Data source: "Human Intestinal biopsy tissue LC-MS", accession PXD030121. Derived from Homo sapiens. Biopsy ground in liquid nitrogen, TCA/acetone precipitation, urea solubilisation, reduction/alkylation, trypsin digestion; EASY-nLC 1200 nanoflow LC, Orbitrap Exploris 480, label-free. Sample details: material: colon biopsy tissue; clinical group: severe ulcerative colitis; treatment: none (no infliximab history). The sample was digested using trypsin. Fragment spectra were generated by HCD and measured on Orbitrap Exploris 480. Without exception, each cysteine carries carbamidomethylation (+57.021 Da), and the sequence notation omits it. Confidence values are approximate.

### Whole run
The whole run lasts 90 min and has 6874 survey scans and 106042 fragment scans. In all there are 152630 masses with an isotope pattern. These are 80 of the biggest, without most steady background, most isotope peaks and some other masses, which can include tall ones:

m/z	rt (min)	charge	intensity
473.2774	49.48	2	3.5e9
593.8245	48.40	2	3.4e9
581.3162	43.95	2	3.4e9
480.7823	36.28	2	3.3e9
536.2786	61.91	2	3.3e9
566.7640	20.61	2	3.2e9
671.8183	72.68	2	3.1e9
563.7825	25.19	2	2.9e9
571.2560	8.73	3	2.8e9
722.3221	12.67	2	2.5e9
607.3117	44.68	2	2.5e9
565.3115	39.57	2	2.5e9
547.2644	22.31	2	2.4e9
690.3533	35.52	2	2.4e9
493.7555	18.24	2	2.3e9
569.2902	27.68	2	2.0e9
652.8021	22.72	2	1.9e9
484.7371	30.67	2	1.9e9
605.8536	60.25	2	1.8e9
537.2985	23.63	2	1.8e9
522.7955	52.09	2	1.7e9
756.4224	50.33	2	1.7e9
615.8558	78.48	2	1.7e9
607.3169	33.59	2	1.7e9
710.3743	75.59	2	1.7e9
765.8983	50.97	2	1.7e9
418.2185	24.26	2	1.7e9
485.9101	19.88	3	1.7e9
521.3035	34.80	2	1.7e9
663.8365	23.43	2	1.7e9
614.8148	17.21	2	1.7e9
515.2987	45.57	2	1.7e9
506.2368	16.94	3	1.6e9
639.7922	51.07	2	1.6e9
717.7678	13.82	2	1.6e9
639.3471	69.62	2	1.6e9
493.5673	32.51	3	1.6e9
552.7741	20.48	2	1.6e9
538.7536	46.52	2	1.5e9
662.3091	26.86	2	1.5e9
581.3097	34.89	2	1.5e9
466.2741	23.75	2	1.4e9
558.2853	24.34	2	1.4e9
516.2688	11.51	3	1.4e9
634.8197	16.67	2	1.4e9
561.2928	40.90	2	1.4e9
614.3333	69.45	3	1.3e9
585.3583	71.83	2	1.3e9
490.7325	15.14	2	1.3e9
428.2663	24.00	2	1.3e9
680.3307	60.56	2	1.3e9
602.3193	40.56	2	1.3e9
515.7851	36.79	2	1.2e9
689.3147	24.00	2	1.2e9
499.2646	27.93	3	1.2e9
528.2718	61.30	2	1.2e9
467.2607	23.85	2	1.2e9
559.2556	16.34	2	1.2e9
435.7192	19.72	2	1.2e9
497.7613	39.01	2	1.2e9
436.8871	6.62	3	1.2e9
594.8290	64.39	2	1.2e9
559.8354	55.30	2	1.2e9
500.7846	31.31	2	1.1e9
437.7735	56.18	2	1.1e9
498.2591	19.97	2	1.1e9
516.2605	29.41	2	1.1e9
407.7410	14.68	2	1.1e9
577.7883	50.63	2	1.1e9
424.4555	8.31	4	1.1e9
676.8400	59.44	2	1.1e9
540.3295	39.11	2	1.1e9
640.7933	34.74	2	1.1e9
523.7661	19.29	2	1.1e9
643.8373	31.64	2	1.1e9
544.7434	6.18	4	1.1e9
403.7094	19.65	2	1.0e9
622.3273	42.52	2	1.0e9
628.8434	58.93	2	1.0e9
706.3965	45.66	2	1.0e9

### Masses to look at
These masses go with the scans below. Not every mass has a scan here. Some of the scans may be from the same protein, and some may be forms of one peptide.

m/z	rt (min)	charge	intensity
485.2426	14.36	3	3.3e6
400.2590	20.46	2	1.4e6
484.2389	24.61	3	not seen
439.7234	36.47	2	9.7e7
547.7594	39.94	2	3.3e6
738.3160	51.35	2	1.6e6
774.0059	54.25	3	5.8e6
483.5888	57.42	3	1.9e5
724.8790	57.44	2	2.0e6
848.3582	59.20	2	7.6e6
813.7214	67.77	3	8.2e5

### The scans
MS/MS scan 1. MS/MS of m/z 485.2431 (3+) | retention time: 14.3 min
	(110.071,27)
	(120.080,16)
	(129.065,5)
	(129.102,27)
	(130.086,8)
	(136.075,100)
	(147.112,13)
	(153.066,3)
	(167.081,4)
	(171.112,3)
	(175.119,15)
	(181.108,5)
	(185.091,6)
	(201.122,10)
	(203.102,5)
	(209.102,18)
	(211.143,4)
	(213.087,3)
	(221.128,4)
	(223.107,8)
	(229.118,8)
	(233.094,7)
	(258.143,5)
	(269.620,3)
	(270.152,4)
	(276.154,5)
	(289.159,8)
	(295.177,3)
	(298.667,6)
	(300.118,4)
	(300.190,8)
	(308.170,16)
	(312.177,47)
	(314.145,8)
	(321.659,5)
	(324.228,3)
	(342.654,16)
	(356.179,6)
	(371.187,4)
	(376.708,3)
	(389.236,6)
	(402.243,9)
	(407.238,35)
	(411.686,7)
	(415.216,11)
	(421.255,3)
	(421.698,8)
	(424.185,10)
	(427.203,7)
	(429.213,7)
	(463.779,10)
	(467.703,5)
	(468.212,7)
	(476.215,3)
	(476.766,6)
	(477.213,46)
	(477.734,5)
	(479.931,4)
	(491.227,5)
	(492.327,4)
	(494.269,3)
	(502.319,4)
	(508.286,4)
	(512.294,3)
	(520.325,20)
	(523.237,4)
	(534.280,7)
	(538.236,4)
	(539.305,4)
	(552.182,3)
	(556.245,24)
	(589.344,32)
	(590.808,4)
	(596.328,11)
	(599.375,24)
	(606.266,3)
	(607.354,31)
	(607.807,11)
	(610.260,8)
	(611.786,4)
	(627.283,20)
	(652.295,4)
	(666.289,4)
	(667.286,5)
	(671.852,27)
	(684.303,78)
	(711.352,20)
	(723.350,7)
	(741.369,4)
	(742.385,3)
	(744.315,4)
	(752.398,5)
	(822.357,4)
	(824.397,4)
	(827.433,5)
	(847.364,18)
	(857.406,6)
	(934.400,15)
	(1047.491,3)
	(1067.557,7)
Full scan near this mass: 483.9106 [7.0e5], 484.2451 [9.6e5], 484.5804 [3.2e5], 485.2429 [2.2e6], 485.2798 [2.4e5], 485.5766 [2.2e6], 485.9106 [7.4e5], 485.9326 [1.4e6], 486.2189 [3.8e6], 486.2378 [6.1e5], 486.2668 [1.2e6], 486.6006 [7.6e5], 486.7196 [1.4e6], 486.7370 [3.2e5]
Peak labels: 110.07 immonium H, 129.07 int GA, 136.08 immonium Y, 171.11 int AV, 175.12 y1, 181.11 a2, 201.12 int LS, 209.10 b2, 269.62 y4-H2O²⁺, 295.18 b6-H2O²⁺, 300.19 int VLS, 308.17 b3, 312.18 y2, 314.15 y5²⁺, 342.65 y6²⁺, 376.71 b7-H2O²⁺, 407.24 b4, 424.19 y7²⁺, 427.20 y3, 467.70 y8²⁺, 492.33 a5, 520.33 b5, 538.24 y4-H2O, 556.25 y4, 589.34 b6-H2O, 607.35 b6, 610.26 y5-NH3, 627.28 y5, 666.29 y6-H2O, 684.30 y6, 752.40 b7-H2O, 827.43 b8, 847.36 y7, 934.40 y8, 1047.49 y9
Likeliest peptide: HAVVLSYGAEDHR [0.99]

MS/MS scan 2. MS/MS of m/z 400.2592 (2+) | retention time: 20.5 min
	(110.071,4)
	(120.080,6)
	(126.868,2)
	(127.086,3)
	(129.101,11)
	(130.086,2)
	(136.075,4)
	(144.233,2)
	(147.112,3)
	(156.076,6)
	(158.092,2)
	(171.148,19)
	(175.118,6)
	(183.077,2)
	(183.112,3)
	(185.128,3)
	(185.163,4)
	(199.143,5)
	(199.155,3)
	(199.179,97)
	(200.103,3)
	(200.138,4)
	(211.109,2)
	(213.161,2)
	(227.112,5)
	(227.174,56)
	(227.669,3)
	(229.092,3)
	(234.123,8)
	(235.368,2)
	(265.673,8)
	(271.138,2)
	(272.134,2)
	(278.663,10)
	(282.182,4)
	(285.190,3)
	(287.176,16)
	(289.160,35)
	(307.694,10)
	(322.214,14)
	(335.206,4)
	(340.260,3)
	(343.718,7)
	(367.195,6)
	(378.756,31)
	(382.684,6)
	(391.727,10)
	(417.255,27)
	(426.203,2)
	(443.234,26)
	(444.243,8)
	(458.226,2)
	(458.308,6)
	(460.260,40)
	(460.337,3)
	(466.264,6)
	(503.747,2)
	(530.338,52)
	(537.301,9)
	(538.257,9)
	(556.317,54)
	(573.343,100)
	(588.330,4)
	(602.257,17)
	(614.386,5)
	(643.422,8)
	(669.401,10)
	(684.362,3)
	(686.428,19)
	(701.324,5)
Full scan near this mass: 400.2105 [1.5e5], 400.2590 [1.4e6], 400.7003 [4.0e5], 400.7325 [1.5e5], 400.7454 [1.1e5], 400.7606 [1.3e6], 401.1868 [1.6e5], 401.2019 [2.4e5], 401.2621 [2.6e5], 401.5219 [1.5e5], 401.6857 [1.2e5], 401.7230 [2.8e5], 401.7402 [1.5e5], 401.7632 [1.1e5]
Peak labels: 158.09 y1-NH3, 175.12 y1, 199.18 a2, 227.17 b2, 272.13 y3-NH3, 278.66 y5-NH3²⁺, 285.19 int IK[Carbamyl], 287.18 y5²⁺, 289.16 y3, 335.21 y6-NH3²⁺, 340.26 b3, 343.72 y6²⁺, 443.23 y4-NH3, 460.26 y4, 556.32 y5-NH3, 573.34 y5, 669.40 y6-NH3, 686.43 y6
Likeliest peptide: LLIK[Carbamyl]GGR [0.90]

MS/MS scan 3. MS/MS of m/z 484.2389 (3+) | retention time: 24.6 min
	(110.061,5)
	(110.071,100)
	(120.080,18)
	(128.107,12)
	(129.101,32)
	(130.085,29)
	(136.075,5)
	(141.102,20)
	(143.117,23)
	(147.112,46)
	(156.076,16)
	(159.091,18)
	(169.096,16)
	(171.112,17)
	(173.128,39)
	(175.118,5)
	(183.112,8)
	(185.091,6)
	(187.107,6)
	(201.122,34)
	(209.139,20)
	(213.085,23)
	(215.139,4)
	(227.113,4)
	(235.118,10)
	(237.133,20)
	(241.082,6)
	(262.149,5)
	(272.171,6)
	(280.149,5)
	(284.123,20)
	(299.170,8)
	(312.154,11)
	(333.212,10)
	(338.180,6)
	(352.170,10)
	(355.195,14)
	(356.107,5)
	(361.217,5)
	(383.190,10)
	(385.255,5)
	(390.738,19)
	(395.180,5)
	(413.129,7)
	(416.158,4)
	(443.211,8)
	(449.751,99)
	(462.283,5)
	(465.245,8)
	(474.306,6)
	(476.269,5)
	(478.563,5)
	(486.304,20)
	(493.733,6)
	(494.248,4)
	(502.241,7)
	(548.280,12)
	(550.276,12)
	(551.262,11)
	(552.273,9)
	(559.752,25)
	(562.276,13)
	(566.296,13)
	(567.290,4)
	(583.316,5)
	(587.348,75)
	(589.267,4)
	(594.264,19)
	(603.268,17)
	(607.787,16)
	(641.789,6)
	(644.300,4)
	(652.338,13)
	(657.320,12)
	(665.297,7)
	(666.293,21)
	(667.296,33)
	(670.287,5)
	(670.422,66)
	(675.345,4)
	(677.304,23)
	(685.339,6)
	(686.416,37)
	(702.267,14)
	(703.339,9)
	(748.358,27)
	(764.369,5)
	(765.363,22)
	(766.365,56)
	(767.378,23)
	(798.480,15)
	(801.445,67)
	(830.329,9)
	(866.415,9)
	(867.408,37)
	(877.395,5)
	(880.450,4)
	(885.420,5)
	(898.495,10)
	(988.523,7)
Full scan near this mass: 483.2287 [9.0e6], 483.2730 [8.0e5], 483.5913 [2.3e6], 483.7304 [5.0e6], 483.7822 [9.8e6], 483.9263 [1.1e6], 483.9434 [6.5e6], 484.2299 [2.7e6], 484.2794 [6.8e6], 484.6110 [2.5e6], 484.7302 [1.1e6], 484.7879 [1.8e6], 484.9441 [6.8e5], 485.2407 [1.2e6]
Peak labels: 110.07 immonium H, 129.10 y1-H2O, 130.09 y1-NH3, 147.11 y1, 159.09 immonium W, 209.14 a2, 237.13 b2, 333.21 y3, 443.21 y7²⁺, 465.25 b4, 478.56 p-NH3³⁺, 493.73 y8²⁺, 502.24 b8²⁺, 548.28 b5-H2O, 550.28 y9²⁺, 559.75 b9²⁺, 562.28 y5, 566.30 b5, 594.26 b10-H2O²⁺, 603.27 b10²⁺, 607.79 y10²⁺, 644.30 b11-NH3²⁺, 657.32 y11²⁺, 685.34 b6-H2O, 703.34 b6, 748.36 y6, 867.41 y7-H2O, 885.42 y7
Likeliest peptide: HVDITHWNDSVK [0.99]

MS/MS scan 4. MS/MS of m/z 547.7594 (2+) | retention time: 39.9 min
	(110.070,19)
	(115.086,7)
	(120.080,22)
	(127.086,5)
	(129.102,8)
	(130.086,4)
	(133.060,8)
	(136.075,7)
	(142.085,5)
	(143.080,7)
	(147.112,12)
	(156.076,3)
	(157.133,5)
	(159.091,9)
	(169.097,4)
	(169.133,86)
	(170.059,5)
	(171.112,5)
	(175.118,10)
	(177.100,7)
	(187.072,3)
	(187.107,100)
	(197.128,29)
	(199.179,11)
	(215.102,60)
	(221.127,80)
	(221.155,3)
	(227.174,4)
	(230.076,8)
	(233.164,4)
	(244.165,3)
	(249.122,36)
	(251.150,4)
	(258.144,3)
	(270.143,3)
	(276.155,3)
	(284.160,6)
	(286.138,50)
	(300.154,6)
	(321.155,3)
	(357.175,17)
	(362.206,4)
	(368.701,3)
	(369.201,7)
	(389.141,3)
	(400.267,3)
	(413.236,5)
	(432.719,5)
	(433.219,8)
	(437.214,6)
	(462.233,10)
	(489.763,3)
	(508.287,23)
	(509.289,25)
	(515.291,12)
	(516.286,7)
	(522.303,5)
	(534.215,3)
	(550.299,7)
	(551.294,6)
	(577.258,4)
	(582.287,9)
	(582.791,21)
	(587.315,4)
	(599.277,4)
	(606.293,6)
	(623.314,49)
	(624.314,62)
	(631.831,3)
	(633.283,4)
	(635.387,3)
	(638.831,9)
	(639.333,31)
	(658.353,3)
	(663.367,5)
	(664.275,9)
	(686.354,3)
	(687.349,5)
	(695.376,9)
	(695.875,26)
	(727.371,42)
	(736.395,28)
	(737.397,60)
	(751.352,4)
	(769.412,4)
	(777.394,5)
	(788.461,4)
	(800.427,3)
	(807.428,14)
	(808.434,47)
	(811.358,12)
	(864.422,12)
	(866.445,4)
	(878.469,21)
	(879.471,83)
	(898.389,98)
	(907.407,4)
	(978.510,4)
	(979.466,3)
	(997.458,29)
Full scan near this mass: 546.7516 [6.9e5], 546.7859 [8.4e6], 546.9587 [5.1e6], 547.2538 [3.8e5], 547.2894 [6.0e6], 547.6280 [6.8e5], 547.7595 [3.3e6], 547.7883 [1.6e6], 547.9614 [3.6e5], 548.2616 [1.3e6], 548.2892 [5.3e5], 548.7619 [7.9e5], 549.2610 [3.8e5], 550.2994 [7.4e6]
Peak labels: 120.08 immonium F, 129.10 y1-H2O, 130.09 y1-NH3, 147.11 y1, 159.09 immonium W, 169.13 a2, 197.13 b2, 258.14 y2-H2O, 276.16 y2, 284.16 b3, 389.14 int SDW, 462.23 y3, 577.26 y4, 633.28 b6, 811.36 y6, 898.39 y7, 997.46 y8
Likeliest peptide: PVSFSDWEK [0.99]

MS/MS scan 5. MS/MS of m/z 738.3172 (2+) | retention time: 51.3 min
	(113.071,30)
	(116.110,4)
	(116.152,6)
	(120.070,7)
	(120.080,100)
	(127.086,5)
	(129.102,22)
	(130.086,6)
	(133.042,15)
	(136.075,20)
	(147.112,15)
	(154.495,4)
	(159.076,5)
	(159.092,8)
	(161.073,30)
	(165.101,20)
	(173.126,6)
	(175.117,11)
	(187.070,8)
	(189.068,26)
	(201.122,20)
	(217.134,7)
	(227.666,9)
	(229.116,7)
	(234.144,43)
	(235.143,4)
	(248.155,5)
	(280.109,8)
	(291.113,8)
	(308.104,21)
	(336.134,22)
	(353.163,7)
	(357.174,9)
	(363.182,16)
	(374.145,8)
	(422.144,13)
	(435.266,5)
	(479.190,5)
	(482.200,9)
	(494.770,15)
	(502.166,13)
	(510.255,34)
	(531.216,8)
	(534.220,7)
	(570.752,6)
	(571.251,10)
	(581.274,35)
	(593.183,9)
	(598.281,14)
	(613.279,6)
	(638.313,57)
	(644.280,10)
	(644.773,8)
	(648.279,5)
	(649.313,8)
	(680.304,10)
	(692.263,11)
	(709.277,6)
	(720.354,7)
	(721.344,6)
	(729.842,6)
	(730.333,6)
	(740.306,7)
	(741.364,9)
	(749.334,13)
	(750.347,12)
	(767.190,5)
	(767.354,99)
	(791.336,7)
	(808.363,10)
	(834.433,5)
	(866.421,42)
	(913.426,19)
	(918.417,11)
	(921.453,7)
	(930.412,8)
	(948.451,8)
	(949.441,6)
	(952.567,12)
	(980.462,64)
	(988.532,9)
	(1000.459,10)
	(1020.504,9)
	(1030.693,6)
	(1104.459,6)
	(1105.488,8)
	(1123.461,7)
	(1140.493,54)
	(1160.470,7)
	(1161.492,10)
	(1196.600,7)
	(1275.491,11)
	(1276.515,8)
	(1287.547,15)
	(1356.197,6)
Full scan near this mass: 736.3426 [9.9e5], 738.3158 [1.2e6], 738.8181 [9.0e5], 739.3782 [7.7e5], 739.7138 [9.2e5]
Peak labels: 120.08 immonium F, 129.10 y1-H2O, 130.09 y1-NH3, 133.04 immonium C(cam), 147.11 y1, 159.08 int EG-CO, 161.07 a2, 187.07 int EG, 189.07 b2, 201.12 int VE-CO, 229.12 int VE, 234.14 y2, 280.11 int FC-CO, 308.10 int FC, 336.13 b3, 357.17 int VEGA, 363.18 y3, 374.15 int CNV, 422.14 int FCN, 510.26 y4, 570.75 y10²⁺, 593.18 b5-NH3, 638.31 y6, 644.28 y11²⁺, 709.28 b6, 767.35 y7, 866.42 y8, 980.46 y9, 1123.46 y10-NH3, 1140.49 y10
Likeliest peptide: GMFCNVEGAFESK [0.99]

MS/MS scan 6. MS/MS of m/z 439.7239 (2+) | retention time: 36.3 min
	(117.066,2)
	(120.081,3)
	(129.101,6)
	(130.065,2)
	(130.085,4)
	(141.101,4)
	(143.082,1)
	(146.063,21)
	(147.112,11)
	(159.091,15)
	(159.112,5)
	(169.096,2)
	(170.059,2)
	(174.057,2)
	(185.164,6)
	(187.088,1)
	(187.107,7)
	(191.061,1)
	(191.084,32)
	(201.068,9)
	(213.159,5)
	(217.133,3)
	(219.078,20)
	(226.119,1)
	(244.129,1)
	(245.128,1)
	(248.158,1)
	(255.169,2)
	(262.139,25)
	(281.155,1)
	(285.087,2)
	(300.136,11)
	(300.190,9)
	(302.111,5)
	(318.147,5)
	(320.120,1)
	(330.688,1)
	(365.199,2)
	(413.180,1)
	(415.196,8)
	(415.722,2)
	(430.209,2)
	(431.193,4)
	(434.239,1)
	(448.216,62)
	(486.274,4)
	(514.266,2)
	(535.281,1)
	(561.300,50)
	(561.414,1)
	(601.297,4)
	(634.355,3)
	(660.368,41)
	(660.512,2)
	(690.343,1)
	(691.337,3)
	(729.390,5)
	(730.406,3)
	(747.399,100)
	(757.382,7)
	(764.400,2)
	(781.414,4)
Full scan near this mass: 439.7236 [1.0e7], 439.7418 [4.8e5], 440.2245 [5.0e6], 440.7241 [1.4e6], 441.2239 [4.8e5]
Peak labels: 129.10 y1-H2O, 130.09 y1-NH3, 147.11 y1, 159.09 immonium W, 159.11 int SV-CO, 169.10 int SV-H2O, 185.16 int VI-CO, 187.11 int SV, 191.08 a2, 201.07 b2-H2O, 213.16 int VI, 219.08 b2, 244.13 y2-H2O, 262.14 y2, 281.16 y4²⁺, 300.14 b3-H2O, 300.19 int SVI, 302.11 int WD, 318.15 b3, 330.69 y5²⁺, 365.20 y6-H2O²⁺, 415.20 int IWD, 430.21 y3-H2O, 431.19 y3-NH3, 448.22 y3, 514.27 int VIWD, 561.30 y4, 660.37 y5, 729.39 y6-H2O, 747.40 y6
Likeliest peptide: MSVIWDK [0.99]

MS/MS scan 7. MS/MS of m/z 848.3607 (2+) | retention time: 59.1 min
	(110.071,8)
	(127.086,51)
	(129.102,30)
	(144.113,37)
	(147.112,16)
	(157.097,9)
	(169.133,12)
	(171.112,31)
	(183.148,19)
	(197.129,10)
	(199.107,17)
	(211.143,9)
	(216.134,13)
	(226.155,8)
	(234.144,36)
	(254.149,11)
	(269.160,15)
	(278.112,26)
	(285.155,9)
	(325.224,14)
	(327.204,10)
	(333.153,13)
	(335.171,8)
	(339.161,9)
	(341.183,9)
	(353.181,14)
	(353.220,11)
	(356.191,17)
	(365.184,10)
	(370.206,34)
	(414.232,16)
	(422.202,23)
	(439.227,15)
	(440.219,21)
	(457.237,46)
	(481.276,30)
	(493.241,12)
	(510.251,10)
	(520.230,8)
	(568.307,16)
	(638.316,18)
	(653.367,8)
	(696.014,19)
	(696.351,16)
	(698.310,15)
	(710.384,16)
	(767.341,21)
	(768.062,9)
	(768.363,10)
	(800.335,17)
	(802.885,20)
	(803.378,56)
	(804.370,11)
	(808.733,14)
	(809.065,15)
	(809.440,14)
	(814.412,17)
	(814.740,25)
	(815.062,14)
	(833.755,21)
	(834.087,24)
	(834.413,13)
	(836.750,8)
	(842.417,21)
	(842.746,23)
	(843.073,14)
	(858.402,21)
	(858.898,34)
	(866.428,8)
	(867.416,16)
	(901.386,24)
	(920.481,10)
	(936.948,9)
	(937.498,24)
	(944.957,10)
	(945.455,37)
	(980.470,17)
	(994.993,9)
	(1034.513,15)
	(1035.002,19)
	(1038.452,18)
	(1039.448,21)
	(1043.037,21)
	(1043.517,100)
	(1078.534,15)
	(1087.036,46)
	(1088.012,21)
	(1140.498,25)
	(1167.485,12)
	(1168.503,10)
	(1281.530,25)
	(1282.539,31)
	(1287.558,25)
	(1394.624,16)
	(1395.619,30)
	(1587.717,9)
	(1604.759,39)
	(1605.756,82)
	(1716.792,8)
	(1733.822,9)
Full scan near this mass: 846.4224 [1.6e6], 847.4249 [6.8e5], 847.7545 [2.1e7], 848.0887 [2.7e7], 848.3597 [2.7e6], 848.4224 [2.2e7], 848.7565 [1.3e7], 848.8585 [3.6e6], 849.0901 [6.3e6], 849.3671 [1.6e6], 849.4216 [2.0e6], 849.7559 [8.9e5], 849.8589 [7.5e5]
Relative to scan 5, this peptide measures about 220.09 Da heavier. Shared peaks include that scan's y1, y2, y4, y6, y8, y9 and y10.
Peak labels: 129.10 y1-H2O, 147.11 y1, 216.13 y2-H2O, 234.14 y2, 278.11 b3, 510.25 y4, 638.32 y6, 866.43 y8, 980.47 y9, 1140.50 y10, 1287.56 y11
Likeliest peptide: YGGMFCNVEGAFESK [0.90]

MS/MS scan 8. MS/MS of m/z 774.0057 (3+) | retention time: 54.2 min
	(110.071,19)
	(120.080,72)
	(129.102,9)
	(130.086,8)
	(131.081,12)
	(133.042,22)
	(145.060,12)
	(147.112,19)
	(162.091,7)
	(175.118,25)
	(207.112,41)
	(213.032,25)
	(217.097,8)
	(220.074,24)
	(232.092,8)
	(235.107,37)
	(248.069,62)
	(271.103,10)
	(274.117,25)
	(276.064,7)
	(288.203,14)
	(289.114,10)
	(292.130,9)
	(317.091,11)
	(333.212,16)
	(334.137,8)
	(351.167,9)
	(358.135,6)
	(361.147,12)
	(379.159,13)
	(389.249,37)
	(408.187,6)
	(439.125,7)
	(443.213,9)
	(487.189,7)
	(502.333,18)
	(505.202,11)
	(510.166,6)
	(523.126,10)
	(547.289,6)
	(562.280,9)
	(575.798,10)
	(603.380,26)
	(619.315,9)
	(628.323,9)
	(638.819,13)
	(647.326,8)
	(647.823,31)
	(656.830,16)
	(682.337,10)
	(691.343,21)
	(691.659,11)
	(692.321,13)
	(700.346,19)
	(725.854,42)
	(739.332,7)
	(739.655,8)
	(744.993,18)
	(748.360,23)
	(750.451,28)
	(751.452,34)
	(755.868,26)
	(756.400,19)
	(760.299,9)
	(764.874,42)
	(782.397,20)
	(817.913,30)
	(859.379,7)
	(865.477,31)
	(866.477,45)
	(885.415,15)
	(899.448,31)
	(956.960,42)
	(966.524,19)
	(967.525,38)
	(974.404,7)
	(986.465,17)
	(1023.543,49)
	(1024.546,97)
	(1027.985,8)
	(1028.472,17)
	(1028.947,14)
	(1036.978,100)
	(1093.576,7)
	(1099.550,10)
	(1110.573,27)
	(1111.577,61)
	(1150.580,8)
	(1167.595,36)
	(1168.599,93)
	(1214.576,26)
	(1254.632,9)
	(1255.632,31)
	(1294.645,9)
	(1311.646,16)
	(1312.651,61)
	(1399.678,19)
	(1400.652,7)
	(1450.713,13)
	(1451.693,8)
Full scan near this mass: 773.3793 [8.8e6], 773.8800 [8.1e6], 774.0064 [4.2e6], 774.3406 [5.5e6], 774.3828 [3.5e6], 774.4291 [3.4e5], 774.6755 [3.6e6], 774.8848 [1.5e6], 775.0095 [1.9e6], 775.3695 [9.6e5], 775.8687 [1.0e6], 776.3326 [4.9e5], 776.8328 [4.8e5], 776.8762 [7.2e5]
Compared with scan 3, this peptide measures about 869.30 Da heavier. Shared peaks include that scan's y1, y3, y5, y6, y7 and y7²⁺.
Peak labels: 110.07 immonium H, 129.10 y1-H2O, 130.09 y1-NH3, 133.04 immonium C(cam), 147.11 y1, 220.07 a2, 248.07 b2, 333.21 y3, 439.13 int CDY, 443.21 y7²⁺, 510.17 int CDYA, 523.13 b4, 562.28 y5, 725.85 y12²⁺, 744.99 y18³⁺, 748.36 y6, 782.40 y13²⁺, 817.91 y14²⁺, 885.42 y7, 899.45 y15²⁺, 956.96 y16²⁺, 986.47 y8, 1036.98 y17²⁺, 1099.55 y9, 1214.58 y10, 1450.71 y12
Likeliest peptide: SCCDYALHVDITHWNDSVK [0.99]

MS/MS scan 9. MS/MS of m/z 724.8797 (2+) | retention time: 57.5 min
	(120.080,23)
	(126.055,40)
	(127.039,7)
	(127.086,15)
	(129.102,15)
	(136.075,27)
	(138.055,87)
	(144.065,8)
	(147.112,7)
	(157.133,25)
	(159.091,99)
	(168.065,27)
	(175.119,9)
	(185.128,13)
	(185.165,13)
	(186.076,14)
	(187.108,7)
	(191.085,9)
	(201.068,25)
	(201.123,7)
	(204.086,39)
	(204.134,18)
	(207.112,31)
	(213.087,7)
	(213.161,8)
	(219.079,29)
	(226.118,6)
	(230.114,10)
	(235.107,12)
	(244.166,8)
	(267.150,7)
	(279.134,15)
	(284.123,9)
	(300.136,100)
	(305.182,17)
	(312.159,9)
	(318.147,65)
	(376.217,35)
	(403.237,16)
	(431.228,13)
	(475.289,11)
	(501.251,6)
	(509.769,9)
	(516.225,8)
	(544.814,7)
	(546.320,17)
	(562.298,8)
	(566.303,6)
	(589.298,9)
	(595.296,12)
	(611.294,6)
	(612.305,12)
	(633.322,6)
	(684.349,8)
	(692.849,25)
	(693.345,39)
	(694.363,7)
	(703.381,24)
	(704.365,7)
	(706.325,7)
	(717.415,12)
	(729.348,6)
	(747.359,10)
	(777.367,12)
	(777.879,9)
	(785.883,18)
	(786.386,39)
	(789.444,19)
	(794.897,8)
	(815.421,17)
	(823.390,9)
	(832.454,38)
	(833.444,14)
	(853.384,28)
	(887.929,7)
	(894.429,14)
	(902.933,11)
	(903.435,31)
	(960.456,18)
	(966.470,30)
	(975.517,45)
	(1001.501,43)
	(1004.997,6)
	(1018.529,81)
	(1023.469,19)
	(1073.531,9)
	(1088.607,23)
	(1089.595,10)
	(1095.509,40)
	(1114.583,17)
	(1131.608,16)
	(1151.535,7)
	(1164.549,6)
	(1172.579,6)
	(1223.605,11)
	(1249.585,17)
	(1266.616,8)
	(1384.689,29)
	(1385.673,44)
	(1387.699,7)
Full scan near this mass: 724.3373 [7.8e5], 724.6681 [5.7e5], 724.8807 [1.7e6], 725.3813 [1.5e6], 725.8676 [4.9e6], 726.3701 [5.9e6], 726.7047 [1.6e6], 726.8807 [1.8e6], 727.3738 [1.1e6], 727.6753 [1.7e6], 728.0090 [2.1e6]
Compared with scan 6, this peptide measures about 570.31 Da heavier. Shared peaks include scan 6's b2, b3 and y1. Shifted by that mass, divided by the ion's charge: that scan's y2 to 832.45 (y8 here), y3 to 1018.53 (y9 here), y4 to 1131.61 (y10 here), y4²⁺ to 566.30 (y10²⁺ here).
Peak labels: 129.10 y1-H2O, 147.11 y1, 159.09 immonium W, 187.11 y2-NH3, 191.09 a2, 201.07 b2-H2O, 204.13 y2, 219.08 b2, 230.11 int ATG, 300.14 b3-H2O, 305.18 y3, 318.15 b3, 376.22 y4, 403.24 a4, 431.23 b4, 475.29 y5, 501.25 y9-NH3²⁺, 509.77 y9²⁺, 546.32 y6, 566.30 y10²⁺, 717.42 y7, 815.42 y8-NH3, 832.45 y8, 903.44 b7, 1001.50 y9-NH3, 1018.53 y9, 1073.53 b9, 1114.58 y10-NH3, 1131.61 y10
Likeliest peptide: MSVIWDK[Carbamyl]AVATGK [0.90]

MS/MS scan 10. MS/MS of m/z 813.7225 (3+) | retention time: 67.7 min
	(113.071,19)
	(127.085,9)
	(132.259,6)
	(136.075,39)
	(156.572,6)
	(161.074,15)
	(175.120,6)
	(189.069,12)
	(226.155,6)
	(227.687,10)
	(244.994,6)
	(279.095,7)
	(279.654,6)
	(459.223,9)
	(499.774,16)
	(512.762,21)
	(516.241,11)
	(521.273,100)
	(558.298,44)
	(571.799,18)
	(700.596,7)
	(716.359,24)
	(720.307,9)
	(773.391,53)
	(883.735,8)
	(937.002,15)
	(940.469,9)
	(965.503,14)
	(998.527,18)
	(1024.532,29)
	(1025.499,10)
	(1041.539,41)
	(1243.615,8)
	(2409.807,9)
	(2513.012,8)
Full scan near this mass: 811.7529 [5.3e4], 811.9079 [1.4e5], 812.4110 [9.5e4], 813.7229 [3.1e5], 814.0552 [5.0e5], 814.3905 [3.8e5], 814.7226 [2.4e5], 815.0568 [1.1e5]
Peak labels: 136.08 immonium Y, 161.07 a2, 175.12 y1, 189.07 b2, 279.10 int YD, 279.65 y6²⁺, 459.22 int PVFD, 512.76 y11-NH3²⁺, 521.27 y11²⁺, 558.30 y6, 571.80 y12²⁺, 716.36 y8, 720.31 b7, 773.39 y9, 1024.53 y11-NH3, 1025.50 b20²⁺, 1041.54 y11, 1243.62 y13
Likeliest peptide: GMYDGPVFDLTTTPK[Carbamyl]GGTPAGSAR [0.40]

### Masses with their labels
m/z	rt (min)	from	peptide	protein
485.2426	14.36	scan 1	HAVVLSYGAEDHR	FDXR
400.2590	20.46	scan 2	LLIK[Carbamyl]GGR	DPYSL3 (or a close relative)
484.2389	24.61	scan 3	HVDITHWNDSVK	DPYSL3 (or a close relative)
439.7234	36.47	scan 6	MSVIWDK	DPYSL3 (or a close relative)
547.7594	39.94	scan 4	PVSFSDWEK	FDXR
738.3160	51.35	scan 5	GMFCNVEGAFESK	DPYSL3
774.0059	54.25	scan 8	SCCDYALHVDITHWNDSVK	DPYSL3 (or a close relative)
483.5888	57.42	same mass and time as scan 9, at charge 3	MSVIWDK[Carbamyl]AVATGK	DPYSL3 (or a close relative)
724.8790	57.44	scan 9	MSVIWDK[Carbamyl]AVATGK	DPYSL3 (or a close relative)
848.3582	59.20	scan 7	YGGMFCNVEGAFESK	DPYSL3
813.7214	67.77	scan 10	GMYDGPVFDLTTTPK[Carbamyl]GGTPAGSAR (only a guess)	DPYSL3 (or a close relative), if the peptide is right

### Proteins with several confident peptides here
- Scans 1 and 4: 2 peptides of NADPH:adrenodoxin oxidoreductase, mitochondrial (FDXR, P22570). These scans cover residues 127-139 and 452-460 of its 491 residues.
- Scans 2, 3, 5, 6, 7, 8 and 9: 7 peptides of Isoform LCRMP-4 of Dihydropyrimidinase-related protein 3 (DPYSL3, Q14195-2). These scans cover residues 34-48, 131-137, 245-263 and 476-488 of its 684 residues. 5 of the peptides could also come from a close relative. Scan 10 may belong here too.